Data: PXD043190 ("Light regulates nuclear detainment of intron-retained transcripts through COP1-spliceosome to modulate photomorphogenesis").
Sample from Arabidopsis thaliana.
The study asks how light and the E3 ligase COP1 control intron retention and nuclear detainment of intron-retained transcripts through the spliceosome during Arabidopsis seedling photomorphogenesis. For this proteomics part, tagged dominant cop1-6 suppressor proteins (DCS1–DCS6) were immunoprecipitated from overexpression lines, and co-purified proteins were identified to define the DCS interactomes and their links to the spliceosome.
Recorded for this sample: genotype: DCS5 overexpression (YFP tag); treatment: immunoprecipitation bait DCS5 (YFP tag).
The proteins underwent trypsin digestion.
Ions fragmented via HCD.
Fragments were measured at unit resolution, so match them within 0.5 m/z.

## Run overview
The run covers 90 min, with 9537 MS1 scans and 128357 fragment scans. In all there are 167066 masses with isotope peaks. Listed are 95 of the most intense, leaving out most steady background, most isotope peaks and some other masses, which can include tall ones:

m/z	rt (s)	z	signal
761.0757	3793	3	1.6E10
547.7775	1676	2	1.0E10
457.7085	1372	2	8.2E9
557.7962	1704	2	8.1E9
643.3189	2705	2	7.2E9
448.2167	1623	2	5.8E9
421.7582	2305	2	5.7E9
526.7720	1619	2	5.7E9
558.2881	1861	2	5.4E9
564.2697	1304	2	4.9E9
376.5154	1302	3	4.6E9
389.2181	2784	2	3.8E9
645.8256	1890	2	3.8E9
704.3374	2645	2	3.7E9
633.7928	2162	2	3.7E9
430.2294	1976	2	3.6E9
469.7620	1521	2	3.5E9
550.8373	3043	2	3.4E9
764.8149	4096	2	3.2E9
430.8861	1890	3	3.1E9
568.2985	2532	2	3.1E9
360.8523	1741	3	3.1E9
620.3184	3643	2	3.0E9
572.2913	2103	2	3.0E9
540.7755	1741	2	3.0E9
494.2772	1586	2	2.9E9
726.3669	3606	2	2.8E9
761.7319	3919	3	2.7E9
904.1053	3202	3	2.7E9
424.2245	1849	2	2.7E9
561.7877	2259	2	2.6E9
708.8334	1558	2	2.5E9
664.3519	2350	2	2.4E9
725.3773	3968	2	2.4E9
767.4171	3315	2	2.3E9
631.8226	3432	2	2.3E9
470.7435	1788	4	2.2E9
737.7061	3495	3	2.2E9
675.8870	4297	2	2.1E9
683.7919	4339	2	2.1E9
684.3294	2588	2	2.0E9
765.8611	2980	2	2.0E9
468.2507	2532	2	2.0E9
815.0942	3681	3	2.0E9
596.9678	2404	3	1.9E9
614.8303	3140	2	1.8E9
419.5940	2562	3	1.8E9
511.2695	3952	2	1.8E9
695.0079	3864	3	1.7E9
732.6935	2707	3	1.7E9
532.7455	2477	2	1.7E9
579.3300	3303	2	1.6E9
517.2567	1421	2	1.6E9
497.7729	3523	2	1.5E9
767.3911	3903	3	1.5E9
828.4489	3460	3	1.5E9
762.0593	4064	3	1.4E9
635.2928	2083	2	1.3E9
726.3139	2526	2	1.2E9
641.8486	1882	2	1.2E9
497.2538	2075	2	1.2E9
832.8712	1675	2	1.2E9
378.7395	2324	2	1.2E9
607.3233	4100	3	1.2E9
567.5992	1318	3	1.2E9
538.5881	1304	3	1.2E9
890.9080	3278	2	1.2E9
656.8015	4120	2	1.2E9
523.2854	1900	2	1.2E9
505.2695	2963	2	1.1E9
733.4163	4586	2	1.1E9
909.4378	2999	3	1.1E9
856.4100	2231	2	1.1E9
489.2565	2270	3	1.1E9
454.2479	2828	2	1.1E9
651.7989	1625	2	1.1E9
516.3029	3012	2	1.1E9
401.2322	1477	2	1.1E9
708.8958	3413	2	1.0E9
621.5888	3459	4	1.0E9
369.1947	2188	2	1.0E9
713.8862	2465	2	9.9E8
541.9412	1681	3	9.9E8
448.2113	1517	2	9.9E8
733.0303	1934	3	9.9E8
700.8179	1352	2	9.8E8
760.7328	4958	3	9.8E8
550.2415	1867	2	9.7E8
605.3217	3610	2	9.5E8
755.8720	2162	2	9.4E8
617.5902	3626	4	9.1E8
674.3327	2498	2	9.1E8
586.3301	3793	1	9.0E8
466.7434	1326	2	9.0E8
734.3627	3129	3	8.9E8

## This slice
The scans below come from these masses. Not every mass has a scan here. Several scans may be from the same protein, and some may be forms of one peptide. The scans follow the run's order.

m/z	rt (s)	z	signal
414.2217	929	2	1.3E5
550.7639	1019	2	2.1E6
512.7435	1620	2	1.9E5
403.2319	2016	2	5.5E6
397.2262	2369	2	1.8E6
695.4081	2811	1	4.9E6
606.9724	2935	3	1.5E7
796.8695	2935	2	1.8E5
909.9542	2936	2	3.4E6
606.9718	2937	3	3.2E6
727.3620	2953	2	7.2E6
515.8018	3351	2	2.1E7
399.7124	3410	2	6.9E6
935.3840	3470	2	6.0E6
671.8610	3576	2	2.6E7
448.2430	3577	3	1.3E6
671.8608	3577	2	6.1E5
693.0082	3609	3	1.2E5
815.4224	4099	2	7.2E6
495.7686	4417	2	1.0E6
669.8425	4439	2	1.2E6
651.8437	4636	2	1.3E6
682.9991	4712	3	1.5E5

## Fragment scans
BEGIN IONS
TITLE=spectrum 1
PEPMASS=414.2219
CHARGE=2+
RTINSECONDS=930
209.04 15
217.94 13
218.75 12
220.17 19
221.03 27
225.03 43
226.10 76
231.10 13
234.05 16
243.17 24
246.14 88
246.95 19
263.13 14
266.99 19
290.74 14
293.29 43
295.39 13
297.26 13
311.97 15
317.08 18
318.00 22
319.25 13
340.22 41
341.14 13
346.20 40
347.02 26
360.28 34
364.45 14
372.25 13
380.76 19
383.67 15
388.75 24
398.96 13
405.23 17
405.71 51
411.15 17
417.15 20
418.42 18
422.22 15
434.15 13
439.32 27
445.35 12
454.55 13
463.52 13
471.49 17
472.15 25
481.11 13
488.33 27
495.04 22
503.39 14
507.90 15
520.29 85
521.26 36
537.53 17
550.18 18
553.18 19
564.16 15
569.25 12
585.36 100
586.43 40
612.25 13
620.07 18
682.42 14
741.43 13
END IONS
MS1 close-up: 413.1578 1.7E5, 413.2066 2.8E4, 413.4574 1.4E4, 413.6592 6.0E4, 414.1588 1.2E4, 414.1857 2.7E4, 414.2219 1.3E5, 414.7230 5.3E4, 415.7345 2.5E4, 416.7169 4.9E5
Likeliest peptide: QNPQNVK
Estimated probability: 0.30
Peak assignments: y5+ (585.36) | y2+ (246.14) | b2-NH3+ (226.10) | y5++ (293.29) | b3+ (340.22) | y5+ isotope (586.43) | y3+ (360.28) | y4+ (488.33) | b2+ (243.17) | precursor-H2O++ (405.23) | y6-NH3+ (682.42)

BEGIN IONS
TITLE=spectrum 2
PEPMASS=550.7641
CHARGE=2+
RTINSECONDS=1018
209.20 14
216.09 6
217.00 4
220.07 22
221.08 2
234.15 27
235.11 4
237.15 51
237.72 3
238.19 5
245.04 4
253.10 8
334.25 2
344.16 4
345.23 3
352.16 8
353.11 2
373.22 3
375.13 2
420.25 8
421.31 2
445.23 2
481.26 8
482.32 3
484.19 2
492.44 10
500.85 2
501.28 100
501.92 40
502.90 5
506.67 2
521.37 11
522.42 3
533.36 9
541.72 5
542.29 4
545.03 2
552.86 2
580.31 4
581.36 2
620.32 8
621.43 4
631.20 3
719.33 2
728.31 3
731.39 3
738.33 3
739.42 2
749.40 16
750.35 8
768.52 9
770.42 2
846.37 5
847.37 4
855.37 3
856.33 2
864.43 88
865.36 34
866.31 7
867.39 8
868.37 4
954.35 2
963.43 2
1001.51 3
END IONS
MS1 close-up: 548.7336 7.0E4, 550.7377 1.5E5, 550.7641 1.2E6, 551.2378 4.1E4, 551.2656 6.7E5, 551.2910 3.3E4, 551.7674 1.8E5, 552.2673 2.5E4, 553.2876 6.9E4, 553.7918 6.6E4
Likeliest peptide: VHDEVTGESK
Estimated probability: 0.99
Peak assignments: y9++ (501.28) | y8+ (864.43) | b2+ (237.15) | y8+ isotope (865.36) | y2+ (234.15) | y7+ (749.40) | a2+ (209.20) | y5+ (521.37) | y9-H2O++ (492.44) | b8+ (867.39) | y4+ (420.25) | b3+ (352.16) | y7+ isotope (750.35) | y6+ (620.32) | b4+ (481.26) | y2-H2O+ (216.09) | y8-H2O+ (846.37) | b5+ (580.31) | b8+ isotope (868.37) | y6+ isotope (621.43) | b7+ (738.33) | y9+ (1001.51) | y5+ isotope (522.42) | y7-H2O+ (731.39) | b4+ isotope (482.32) | b3-H2O+ (334.25) | b5+ isotope (581.36) | b9+ (954.35) | b3+ isotope (353.11) | y4+ isotope (421.31)

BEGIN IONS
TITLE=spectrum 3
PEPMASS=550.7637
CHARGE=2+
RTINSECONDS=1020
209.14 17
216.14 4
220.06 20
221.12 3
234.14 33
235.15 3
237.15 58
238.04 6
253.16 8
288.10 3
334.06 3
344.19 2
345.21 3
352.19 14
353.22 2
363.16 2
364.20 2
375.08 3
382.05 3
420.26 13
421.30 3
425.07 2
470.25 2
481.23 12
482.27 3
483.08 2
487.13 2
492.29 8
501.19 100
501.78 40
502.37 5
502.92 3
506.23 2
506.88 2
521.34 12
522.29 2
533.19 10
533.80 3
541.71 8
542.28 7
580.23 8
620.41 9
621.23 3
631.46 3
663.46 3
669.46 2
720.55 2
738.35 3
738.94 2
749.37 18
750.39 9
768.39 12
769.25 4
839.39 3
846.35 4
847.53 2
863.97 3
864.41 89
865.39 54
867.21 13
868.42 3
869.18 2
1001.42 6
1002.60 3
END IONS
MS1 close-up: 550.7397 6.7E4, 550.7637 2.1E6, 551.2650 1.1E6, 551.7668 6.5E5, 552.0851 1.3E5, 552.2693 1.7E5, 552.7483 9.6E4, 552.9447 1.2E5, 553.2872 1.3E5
The same precursor as scan 2 and at about the same time. Shared peaks include that scan's y2+, y4+, y5+, y6+, y7+, y8+, y9+ and y9++.
Likeliest peptide: VHDEVTGESK
Estimated probability: 0.99
Peak assignments: y9++ (501.19) | y8+ (864.41) | b2+ (237.15) | y8+ isotope (865.39) | y2+ (234.14) | y7+ (749.37) | a2+ (209.14) | b3+ (352.19) | y4+ (420.26) | b4+ (481.23) | y5+ (521.34) | y7+ isotope (750.39) | y6+ (620.41) | y9-H2O++ (492.29) | precursor-H2O++ (541.71) | b5+ (580.23) | y9+ (1001.42) | y8-H2O+ (846.35) | y2-H2O+ (216.14) | y6+ isotope (621.23) | a8+ (839.39) | b4+ isotope (482.27) | b7+ (738.35) | y9+ isotope (1002.60) | y4+ isotope (421.30) | y3-H2O+ (345.21) | y5+ isotope (522.29) | b3+ isotope (353.22) | y8-H2O+ isotope (847.53) | y3+ (363.16)

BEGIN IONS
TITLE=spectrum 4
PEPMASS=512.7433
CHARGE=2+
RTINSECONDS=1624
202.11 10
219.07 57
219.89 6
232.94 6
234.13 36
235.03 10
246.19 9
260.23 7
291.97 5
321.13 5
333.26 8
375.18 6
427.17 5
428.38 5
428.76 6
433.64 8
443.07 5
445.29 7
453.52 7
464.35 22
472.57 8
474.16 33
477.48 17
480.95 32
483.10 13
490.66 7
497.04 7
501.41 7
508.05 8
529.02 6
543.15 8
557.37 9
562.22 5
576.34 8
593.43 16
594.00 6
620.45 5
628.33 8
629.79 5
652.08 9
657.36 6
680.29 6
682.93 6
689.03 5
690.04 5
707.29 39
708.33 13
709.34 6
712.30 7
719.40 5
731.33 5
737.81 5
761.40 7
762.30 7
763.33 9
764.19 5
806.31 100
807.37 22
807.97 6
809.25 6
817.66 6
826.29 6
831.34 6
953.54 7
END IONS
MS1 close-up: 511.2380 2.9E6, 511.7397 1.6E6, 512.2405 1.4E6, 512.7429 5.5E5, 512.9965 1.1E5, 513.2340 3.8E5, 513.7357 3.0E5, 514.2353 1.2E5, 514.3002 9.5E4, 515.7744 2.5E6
Likeliest peptide: AM[+15.9949]VNEMVSK
Estimated probability: 0.99
Peak assignments: y7+ (806.31) | b2+ (219.07) | y6+ (707.29) | y2+ (234.13) | y4+ (464.35) | y7+ isotope (807.37) | y8++ (477.48) | y5+ (593.43) | y6+ isotope (708.33) | a7+ (763.33) | y5-NH3+ (576.34) | y3+ (333.26) | b5-H2O+ (543.15) | y8+ (953.54)

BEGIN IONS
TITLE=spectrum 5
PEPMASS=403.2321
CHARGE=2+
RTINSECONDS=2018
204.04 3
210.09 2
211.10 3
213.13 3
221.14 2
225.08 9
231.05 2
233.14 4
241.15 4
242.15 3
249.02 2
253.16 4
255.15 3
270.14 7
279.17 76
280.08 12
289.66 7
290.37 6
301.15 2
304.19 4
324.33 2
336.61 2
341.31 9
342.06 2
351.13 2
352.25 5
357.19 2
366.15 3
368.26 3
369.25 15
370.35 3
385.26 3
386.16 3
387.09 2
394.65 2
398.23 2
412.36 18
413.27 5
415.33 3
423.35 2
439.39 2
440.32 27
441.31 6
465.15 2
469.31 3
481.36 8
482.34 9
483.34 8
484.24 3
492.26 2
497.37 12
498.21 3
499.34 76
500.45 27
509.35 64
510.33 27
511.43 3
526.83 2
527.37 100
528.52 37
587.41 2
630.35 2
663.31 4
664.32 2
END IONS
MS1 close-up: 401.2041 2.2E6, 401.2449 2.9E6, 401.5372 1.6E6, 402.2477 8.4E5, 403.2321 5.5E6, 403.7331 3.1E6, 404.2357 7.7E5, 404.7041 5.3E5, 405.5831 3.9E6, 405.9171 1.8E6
Likeliest peptide: RIVASPY
Estimated probability: 0.85
Peak assignments: b5+ (527.37) | y2+ (279.17) | b5-H2O+ (509.35) | b5+ isotope (528.52) | b4+ (440.32) | a4+ (412.36) | b3+ (369.25) | a3+ (341.31) | b2+ (270.14) | b4+ isotope (441.31) | b3-NH3+ (352.25) | b2-NH3+ (253.16) | y3+ (366.15) | b3+ isotope (370.35) | b4-NH3+ (423.35)

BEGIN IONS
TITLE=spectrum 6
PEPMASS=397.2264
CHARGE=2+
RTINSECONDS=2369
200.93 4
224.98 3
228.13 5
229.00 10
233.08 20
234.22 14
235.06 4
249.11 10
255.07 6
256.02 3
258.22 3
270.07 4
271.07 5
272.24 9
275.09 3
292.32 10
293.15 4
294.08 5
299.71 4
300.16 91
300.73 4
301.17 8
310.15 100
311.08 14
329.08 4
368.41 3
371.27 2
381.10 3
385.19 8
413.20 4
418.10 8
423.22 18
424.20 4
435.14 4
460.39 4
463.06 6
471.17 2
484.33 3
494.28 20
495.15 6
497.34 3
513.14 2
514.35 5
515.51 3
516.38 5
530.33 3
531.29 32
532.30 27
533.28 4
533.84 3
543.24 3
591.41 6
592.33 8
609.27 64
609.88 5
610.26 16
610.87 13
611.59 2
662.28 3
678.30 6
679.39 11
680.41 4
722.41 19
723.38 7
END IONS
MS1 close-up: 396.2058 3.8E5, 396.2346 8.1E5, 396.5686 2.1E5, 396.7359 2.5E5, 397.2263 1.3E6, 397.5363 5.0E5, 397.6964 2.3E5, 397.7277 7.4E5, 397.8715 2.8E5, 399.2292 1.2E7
Likeliest peptide: ALDALYK
Estimated probability: 0.99
Peak assignments: y2+ (310.15) | b3+ (300.16) | y5+ (609.27) | y4+ (494.28) | y6+ (722.41) | y3+ (423.22) | a3+ (272.24) | y5-NH3+ (592.33) | y6+ isotope (723.38) | y4+ isotope (495.15) | y3+ isotope (424.20) | b5+ (484.33) | b4+ (371.27)

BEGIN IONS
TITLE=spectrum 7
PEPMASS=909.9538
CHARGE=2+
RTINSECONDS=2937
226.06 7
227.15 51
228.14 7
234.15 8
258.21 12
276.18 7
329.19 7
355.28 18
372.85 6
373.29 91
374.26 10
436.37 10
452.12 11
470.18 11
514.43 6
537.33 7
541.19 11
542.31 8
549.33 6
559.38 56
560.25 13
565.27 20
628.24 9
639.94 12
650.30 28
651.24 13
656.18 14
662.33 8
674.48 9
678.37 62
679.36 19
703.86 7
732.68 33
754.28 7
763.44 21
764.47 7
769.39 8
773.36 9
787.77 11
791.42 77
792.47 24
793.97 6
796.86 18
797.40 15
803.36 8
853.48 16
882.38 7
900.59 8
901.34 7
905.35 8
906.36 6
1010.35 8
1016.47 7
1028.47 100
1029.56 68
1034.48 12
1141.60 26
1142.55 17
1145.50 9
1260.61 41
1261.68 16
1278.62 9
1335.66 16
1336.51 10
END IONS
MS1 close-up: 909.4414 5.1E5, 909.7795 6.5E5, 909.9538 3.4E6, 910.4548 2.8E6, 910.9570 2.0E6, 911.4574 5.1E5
Likeliest peptide: LIEGAGHLPQEDWPEK
Estimated probability: 0.99
Peak assignments: y8+ (1028.47) | y3+ (373.29) | b8+ (791.42) | y8+ isotope (1029.56) | b7+ (678.37) | y4+ (559.38) | b2+ (227.15) | b12+ (1260.61) | y13++ (732.68) | a7+ (650.30) | y9+ (1141.60) | b8+ isotope (792.47) | a8+ or b14-H2O++ (763.44) | b7+ isotope (679.36) | y3-H2O+ (355.28) | y14++ (796.86) | y9+ isotope (1142.55) | b12+ isotope (1261.68) | y11+ (1335.66) | y15++ (853.48) | y4+ isotope (560.25) | y2-H2O+ (258.21) | y10++ (639.94) | b6+ or y4-H2O+ (541.19) | y11+ isotope (1336.51) | y3+ isotope (374.26) | b8-H2O+ (773.36) | y10+ (1278.62) | b11+ (1145.50) | y6+ (803.36) | y2+ (276.18) | b10+ (1016.47) | y12++ (703.86)

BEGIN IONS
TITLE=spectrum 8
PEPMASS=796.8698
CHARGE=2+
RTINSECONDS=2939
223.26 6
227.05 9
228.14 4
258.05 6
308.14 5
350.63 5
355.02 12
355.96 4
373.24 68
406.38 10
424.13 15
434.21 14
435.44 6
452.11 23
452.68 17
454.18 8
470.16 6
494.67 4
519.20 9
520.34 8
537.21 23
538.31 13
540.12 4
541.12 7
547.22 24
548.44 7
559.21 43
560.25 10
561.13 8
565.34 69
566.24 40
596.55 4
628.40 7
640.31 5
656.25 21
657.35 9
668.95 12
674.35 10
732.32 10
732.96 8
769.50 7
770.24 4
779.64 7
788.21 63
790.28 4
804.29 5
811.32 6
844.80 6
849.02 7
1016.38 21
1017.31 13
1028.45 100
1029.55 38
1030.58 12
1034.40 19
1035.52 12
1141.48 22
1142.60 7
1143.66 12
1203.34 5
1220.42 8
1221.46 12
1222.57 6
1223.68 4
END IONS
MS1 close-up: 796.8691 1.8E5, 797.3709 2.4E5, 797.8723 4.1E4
Compared with scan 7, the neutral mass is about 226.17 Da lighter. The two peak together, so the shorter may have broken off the longer in the ion source. The peaks in common include scan 7's y3+, y4+, y8+, y9+ and y13++. Moved by the same mass: scan 7's b7+ to 452.11 (b5+ here), b8+ to 565.34 (b6+ here), b10+ to 790.28 (b8+ here), b12+ to 1034.40 (b10+ here).
Likeliest peptide: EGAGHLPQEDWPEK
Estimated probability: 0.99
Peak assignments: y8+ (1028.45) | b6+ (565.34) | y3+ (373.24) | precursor-H2O++ (788.21) | y4+ (559.21) | y8+ isotope (1029.55) | b6-H2O+ (547.22) | b5+ (452.11) | a6+ (537.21) | y9+ (1141.48) | b10-H2O+ (1016.38) | y5-H2O+ (656.25) | b10+ (1034.40) | a5+ (424.13) | b5-H2O+ (434.21) | b10-H2O+ isotope (1017.31) | b10+ isotope (1035.52) | y5+ (674.35) | y13++ (732.32) | y4+ isotope (560.25) | y5-H2O+ isotope (657.35) | b11+ (1220.42) | y9+ isotope (1142.60) | b3+ (258.05) | b8+ (790.28)

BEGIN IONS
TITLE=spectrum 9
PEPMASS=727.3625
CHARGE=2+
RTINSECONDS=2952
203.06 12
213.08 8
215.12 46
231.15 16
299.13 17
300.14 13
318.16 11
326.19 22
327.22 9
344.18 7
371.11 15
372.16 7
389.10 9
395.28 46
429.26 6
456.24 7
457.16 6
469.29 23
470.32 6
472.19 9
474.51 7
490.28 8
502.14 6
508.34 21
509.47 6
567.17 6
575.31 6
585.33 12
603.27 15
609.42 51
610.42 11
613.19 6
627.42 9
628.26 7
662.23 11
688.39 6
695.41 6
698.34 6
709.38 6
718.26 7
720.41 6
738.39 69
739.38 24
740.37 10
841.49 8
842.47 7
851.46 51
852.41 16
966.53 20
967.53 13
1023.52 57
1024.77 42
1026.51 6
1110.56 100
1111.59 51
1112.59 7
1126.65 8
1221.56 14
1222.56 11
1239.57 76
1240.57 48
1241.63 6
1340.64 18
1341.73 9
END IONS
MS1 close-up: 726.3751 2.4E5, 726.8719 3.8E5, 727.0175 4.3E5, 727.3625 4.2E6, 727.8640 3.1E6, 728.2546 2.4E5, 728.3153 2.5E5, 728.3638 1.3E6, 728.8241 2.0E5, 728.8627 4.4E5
Likeliest peptide: LTESGDIETIGRY
Estimated probability: 0.99
Peak assignments: y10+ (1110.56) | y11+ (1239.57) | y6+ (738.39) | y9+ (1023.52) | y7+ (851.46) | y10+ isotope (1111.59) | y5+ (609.42) | y11+ isotope (1240.57) | b2+ (215.12) | y3+ (395.28) | y6+ isotope (739.38) | b3-H2O+ (326.19) | y4+ (508.34) | y8+ (966.53) | y12+ (1340.64) | y7+ isotope (852.41) | b6+ (603.27) | y11-H2O+ (1221.56) | y8+ isotope (967.53) | b6-H2O+ (585.33) | y5+ isotope (610.42) | y12+ isotope (1341.73) | y4-H2O+ (490.28) | b3+ (344.18) | y6-H2O+ (720.41) | a7+ (688.39) | b7-H2O+ (698.34) | a6+ (575.31) | y4+ isotope (509.47)

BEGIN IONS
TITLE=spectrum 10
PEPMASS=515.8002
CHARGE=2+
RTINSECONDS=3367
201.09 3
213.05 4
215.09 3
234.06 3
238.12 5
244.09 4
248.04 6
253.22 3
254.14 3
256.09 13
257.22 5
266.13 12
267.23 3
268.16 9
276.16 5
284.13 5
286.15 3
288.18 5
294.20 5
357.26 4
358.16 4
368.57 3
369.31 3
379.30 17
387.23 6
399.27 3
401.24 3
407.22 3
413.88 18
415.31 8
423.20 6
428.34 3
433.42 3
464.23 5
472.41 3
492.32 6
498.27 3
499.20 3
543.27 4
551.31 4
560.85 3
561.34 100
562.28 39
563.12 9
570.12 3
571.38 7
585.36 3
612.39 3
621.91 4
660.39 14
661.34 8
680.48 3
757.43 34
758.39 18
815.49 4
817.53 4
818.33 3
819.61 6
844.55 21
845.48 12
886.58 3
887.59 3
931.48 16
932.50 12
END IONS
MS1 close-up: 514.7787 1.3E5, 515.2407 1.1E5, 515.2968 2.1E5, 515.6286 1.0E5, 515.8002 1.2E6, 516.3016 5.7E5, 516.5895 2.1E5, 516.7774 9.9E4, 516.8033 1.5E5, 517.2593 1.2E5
Likeliest peptide: VSSPVPGLFK
Estimated probability: 0.99
Peak assignments: y5+ (561.34) | y5+ isotope (562.28) | y7+ (757.43) | y8+ (844.55) | y8-H2O++ (413.88) | y7+ isotope (758.39) | y7++ (379.30) | y9+ (931.48) | y6+ (660.39) | b3-H2O+ (256.09) | y9+ isotope (932.50) | y8+ isotope (845.48) | y6+ isotope (661.34) | y4+ (464.23) | y2+ (294.20) | y2-H2O+ (276.16) | y5-H2O+ (543.27) | y3+ (407.22)

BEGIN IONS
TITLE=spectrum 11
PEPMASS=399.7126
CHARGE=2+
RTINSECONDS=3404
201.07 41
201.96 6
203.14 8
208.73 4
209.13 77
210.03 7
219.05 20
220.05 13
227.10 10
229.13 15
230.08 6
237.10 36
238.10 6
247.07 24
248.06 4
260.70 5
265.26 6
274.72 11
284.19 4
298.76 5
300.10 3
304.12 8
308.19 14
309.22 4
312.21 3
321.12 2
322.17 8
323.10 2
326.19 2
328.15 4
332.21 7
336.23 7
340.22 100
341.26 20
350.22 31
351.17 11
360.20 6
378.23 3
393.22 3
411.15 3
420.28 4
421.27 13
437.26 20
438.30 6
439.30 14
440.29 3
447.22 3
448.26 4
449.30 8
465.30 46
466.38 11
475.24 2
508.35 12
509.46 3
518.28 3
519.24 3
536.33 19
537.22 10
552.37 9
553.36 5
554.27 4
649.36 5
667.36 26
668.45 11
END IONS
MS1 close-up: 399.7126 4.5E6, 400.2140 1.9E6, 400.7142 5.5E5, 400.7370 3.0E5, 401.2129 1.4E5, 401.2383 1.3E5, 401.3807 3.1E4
Likeliest peptide: MDLVHAL
Estimated probability: 0.98
Peak assignments: y3+ (340.22) | y6+ or b6+ (667.36) | b2+ (247.07) | a2+ (219.05) | b2-H2O+ (229.13) | y4+ (439.30) | y5+ (552.37) | y2+ (203.14) | y3-H2O+ (322.17) | a3+ (332.21) | b3+ (360.20) | y4+ isotope (440.29)

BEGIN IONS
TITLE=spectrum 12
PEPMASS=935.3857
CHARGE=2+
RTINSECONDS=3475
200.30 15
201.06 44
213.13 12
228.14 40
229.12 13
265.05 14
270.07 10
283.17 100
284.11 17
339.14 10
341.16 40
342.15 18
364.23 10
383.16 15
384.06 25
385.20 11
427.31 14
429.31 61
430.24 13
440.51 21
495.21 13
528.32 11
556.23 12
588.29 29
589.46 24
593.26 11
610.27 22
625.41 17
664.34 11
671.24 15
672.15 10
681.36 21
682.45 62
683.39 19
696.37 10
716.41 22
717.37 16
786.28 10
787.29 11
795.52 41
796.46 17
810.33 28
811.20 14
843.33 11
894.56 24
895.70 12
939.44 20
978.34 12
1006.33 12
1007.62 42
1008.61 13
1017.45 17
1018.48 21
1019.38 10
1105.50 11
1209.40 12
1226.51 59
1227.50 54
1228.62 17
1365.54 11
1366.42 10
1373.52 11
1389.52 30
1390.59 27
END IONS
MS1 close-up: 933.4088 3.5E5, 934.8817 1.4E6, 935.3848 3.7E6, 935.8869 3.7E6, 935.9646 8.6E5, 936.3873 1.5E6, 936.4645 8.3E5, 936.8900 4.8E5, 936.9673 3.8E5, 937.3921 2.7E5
Likeliest peptide: DPGNPEAEEDDGYVVTY
Estimated probability: 0.99
Peak assignments: y2+ (283.17) | b12+ (1226.51) | b12+ isotope (1227.50) | y12+ or b13+ (1389.52) | b8+ (810.33) | b4+ (384.06) | b6+ (610.27) | b7+ (681.36) | b9+ (939.44) | b8+ isotope (811.20) | b12-NH3+ (1209.40) | b2+ (213.13) | b7-NH3+ (664.34) | b6-NH3+ (593.26) | y3-H2O+ (364.23) | b3+ (270.07)

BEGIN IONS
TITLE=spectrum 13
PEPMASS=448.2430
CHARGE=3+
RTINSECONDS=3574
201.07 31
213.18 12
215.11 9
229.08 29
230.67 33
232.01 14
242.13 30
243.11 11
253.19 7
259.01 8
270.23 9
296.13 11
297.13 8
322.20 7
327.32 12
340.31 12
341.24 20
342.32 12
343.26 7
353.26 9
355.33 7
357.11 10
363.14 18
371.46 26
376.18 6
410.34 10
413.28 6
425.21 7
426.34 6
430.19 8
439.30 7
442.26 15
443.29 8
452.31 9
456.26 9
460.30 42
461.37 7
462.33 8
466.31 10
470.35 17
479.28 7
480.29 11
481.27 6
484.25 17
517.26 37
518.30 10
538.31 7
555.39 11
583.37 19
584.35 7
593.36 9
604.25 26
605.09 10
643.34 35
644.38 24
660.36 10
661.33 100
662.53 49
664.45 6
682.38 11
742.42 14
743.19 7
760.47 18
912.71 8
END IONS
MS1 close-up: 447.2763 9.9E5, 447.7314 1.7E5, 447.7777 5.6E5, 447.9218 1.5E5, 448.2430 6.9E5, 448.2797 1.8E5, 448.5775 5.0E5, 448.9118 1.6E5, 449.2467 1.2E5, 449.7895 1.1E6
Likeliest peptide: VELAGLVGSGPMGR
Estimated probability: 0.99
Peak assignments: y7+ (661.33) | y7+ isotope (662.53) | y4+ (460.30) | y5+ (517.26) | y4++ (230.67) | a2+ (201.07) | b2+ (229.08) | y6+ (604.25) | b6+ (583.37) | y3+ (363.14) | y8+ (760.47) | b5+ (470.35) | y2+ (232.01) | b7+ (682.38) | y6+ isotope (605.09) | y5+ isotope (518.30) | y2-NH3+ (215.11) | b5-H2O+ (452.31) | b6+ isotope (584.35) | y7-H2O++ (322.20) | y4+ isotope (461.37) | b4+ (413.28) | b7-H2O+ (664.45)

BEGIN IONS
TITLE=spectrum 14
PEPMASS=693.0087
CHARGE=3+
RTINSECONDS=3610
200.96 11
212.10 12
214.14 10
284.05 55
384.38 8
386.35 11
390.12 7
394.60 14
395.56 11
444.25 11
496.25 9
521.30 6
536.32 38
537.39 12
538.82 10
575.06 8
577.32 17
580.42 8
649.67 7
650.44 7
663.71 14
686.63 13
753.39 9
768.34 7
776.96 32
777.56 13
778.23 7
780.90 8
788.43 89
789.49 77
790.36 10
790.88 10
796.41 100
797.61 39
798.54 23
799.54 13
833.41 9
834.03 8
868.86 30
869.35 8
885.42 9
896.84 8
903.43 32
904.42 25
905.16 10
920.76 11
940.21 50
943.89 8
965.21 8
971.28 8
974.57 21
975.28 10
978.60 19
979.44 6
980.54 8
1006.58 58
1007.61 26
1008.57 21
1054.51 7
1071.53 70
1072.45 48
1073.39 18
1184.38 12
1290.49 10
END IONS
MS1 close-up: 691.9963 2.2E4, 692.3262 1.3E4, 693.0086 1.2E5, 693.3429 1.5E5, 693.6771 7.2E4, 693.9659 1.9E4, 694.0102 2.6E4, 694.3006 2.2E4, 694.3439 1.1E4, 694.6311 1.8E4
Likeliest peptide: KFSNGDFPLPADPNSAPFR
Estimated probability: 0.99
Peak assignments: b7+ (796.41) | y7+ (788.43) | y10+ (1071.53) | b9+ (1006.58) | y10+ isotope (1072.45) | b7+ isotope (797.61) | y10++ (536.32) | y8+ (903.43) | b9+ isotope (1007.61) | y9+ (974.57) | y5+ (577.32) | y18++ (975.28) | y8-H2O+ (885.42) | b17-H2O++ (869.35) | a7+ (768.34) | y10-NH3+ (1054.51)

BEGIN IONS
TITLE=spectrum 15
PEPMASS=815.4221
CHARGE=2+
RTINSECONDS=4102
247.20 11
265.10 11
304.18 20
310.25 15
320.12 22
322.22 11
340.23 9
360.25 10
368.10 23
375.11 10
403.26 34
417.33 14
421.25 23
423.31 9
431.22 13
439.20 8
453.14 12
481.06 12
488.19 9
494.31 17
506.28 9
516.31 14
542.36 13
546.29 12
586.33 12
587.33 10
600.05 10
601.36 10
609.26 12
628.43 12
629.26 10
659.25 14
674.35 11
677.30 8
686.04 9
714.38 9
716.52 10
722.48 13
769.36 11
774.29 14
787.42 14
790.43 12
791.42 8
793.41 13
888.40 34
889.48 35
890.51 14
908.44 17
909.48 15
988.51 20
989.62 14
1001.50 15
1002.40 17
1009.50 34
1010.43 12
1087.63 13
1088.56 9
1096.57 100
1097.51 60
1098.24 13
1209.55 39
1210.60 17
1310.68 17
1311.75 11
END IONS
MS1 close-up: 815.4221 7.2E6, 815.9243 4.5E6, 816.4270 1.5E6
Relative to scan 6, this peptide measures about 836.39 Da heavier. The peaks in common include scan 6's y2+, y3+, y4+, y5+ and y6+.
Likeliest peptide: VGYTISTDALDALYK
Estimated probability: 0.99
Peak assignments: y10+ (1096.57) | y10+ isotope (1097.51) | y11+ (1209.55) | y9+ (1009.50) | b4-H2O+ (403.26) | b4+ (421.25) | b3+ (320.12) | y11+ isotope (1210.60) | y8+ or b9+ (908.44) | y12+ (1310.68) | y4+ (494.31) | y2+ (310.25) | b5-H2O+ (516.31) | y7+ (793.41) | y6+ (722.48) | y5+ (609.26) | y9+ isotope (1010.43) | y12+ isotope (1311.75) | y3+ (423.31) | a5+ (506.28)

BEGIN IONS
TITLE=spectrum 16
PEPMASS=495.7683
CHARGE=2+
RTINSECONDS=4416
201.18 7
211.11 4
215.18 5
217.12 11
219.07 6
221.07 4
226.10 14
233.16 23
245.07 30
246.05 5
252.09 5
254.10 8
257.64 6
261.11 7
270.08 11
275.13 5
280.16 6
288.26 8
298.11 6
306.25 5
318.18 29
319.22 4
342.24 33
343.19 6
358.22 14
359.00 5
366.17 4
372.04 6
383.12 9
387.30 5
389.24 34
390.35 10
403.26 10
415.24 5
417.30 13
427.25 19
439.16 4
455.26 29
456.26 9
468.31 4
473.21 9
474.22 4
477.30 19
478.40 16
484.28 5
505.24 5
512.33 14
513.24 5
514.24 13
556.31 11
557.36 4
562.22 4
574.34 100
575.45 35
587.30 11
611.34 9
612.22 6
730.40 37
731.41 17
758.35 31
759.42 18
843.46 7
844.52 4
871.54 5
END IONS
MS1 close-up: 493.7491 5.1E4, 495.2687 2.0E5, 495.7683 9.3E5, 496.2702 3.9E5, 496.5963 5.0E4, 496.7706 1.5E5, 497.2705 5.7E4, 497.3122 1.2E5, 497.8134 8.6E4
Likeliest peptide: YGPVPPFLT
Estimated probability: 0.99
Peak assignments: y5+ (574.34) | y5+ isotope (575.45) | b7+ (758.35) | b3+ (318.18) | y2+ (233.16) | y4+ (477.30) | b7+ isotope (759.42) | b4+ (417.30) | b5+ (514.24) | y5-H2O+ (556.31) | b6+ (611.34) | a8+ (843.46) | b8+ (871.54) | y2-H2O+ (215.18) | y5-H2O+ isotope (557.36) | b2+ (221.07)

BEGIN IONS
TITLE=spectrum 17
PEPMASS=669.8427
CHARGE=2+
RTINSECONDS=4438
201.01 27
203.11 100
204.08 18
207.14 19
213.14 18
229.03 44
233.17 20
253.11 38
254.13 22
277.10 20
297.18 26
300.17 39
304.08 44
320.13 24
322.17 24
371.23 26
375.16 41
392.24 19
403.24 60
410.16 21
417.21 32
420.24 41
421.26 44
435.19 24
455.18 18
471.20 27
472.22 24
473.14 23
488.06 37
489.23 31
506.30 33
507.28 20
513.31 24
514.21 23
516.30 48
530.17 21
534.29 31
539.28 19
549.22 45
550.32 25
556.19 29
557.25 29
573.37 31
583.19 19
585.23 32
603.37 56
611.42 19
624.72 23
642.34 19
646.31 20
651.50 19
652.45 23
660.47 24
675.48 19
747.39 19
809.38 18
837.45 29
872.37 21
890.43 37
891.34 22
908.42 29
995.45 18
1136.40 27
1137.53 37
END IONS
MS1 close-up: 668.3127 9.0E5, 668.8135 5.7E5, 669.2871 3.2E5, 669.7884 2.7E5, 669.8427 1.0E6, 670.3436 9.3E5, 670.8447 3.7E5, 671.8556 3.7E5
Relative to scan 15, this peptide measures about 291.16 Da lighter. Recurring here: that scan's b3+ and b4+. Shifted by that mass: scan 15's y4+ to 203.11 (y2+ here).
Likeliest peptide: VGYTISTDALDAL
Estimated probability: 0.99
Peak assignments: y2+ (203.11) | b4-H2O+ (403.24) | b5-H2O+ (516.30) | b4+ (421.26) | b9-H2O+ (890.43) | a5+ (506.30) | b5+ (534.29) | b8+ (837.45) | b9+ (908.42) | b11+ (1136.40) | b3+ (320.13) | b9-H2O+ isotope (891.34) | a8+ (809.38)

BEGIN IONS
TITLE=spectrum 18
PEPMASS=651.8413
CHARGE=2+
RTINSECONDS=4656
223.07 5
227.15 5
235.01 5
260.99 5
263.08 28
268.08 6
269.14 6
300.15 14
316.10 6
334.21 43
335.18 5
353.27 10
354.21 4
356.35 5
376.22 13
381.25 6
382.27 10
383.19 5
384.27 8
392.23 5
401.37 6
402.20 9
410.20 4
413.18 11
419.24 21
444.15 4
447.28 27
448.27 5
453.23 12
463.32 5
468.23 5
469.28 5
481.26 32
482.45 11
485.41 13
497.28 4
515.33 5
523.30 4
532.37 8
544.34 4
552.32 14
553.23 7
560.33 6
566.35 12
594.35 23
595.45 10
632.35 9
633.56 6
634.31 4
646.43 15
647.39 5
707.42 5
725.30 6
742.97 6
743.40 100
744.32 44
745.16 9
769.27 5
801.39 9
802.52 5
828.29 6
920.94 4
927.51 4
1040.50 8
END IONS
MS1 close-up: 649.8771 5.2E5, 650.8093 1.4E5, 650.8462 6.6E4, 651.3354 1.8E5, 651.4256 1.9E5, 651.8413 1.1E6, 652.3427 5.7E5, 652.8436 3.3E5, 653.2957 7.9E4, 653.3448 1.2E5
Likeliest peptide: FDAILPPGTGAIM
Estimated probability: 0.98
Peak assignments: y8+ (743.40) | y8+ isotope (744.32) | y3+ or b3+ (334.21) | b2+ or y2+ (263.08) | b4+ (447.28) | a4+ (419.24) | y7+ (646.43) | a5+ (532.37) | y8-H2O+ (725.30) | b5+ (560.33) | b4+ isotope (448.27) | y7+ isotope (647.39)

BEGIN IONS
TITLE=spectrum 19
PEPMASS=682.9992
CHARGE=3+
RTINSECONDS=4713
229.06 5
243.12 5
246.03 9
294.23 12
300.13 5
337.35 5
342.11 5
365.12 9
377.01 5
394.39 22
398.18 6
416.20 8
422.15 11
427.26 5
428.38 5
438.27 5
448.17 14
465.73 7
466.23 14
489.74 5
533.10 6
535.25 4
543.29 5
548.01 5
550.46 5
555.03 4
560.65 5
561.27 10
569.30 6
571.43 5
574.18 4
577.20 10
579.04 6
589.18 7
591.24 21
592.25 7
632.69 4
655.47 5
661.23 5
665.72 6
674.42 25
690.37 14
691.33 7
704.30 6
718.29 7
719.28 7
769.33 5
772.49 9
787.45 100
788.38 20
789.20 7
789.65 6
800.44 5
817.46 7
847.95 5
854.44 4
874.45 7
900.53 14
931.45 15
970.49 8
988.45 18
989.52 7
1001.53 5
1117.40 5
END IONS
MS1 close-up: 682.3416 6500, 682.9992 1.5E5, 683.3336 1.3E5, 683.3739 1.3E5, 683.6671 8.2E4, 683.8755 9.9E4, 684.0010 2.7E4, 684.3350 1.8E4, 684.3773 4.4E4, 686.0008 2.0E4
Likeliest peptide: MNMLDLVLEGGSPVGTDNGK
Estimated probability: 0.99
Peak assignments: y8+ (787.45) | y8++ (394.39) | y6+ (591.24) | y8+ isotope (788.38) | y11+ (988.45) | y10+ (931.45) | y7+ (690.37) | y10++ (466.23) | a5+ (577.20) | b2+ (246.03) | y4-NH3+ (416.20) | y11-H2O+ (970.49) | y11+ isotope (989.52) | y7+ isotope (691.33) | y6+ isotope (592.25) | b7+ (817.46) | y9+ (874.45) | b6+ (718.29) | b2-NH3+ (229.06) | y3-H2O+ (300.13)

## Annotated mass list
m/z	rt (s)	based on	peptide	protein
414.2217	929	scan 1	QNPQNVK (only a guess)	hypothetical protein (A0A178W824), if the peptide is right
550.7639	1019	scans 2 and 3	VHDEVTGESK	CCD4
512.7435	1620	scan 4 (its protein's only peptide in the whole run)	AM[+15.9949]VNEMVSK	TIM8 (rests on one peptide)
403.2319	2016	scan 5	RIVASPY	EMB3003
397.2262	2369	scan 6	ALDALYK	EMB3003
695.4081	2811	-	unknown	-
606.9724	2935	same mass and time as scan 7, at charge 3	LIEGAGHLPQEDWPEK	hypothetical protein (A0A178W824)
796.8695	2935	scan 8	EGAGHLPQEDWPEK	hypothetical protein (A0A178W824)
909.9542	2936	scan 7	LIEGAGHLPQEDWPEK	hypothetical protein (A0A178W824)
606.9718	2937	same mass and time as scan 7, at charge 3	LIEGAGHLPQEDWPEK	hypothetical protein (A0A178W824)
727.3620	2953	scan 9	LTESGDIETIGRY	CCD4
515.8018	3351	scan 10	VSSPVPGLFK	hypothetical protein (A0A178W824)
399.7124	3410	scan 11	MDLVHAL	CCD4
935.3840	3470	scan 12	DPGNPEAEEDDGYVVTY	CCD4
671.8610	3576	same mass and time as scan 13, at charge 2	VELAGLVGSGPMGR	EMB3003
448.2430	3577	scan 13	VELAGLVGSGPMGR	EMB3003
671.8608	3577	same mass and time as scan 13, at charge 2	VELAGLVGSGPMGR	EMB3003
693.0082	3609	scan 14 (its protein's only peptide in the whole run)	KFSNGDFPLPADPNSAPFR	UGT74B1 (rests on one peptide)
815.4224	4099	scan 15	VGYTISTDALDALYK	EMB3003
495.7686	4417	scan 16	YGPVPPFLT	CCD4
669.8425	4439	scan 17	VGYTISTDALDAL	EMB3003
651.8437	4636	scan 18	FDAILPPGTGAIM	EMB3003
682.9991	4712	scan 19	MNMLDLVLEGGSPVGTDNGK	CCD4

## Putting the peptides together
- Scans 2, 3, 9, 11, 12, 16 and 19: 6 peptides of Probable carotenoid cleavage dioxygenase 4, chloroplastic (CCD4, O49675). These scans cover residues 262-274, 302-310, 356-375, 434-440 and 529-555 of its 595 residues.
- Scans 5, 6, 13, 15, 17 and 18: 6 peptides of Dihydrolipoyllysine-residue acetyltransferase component 5 of pyruvate dehydrogenase complex, chloroplastic (EMB3003, Q9C8P0). These scans cover residues 182-188, 198-211, 271-285 and 395-407 of its 465 residues.
- Scans 7, 8 and 10: 3 peptides of hypothetical protein (At1g52510, A0A178W824). These scans cover residues 235-244 and 356-371 of its 380 residues. Scan 1 may belong here too.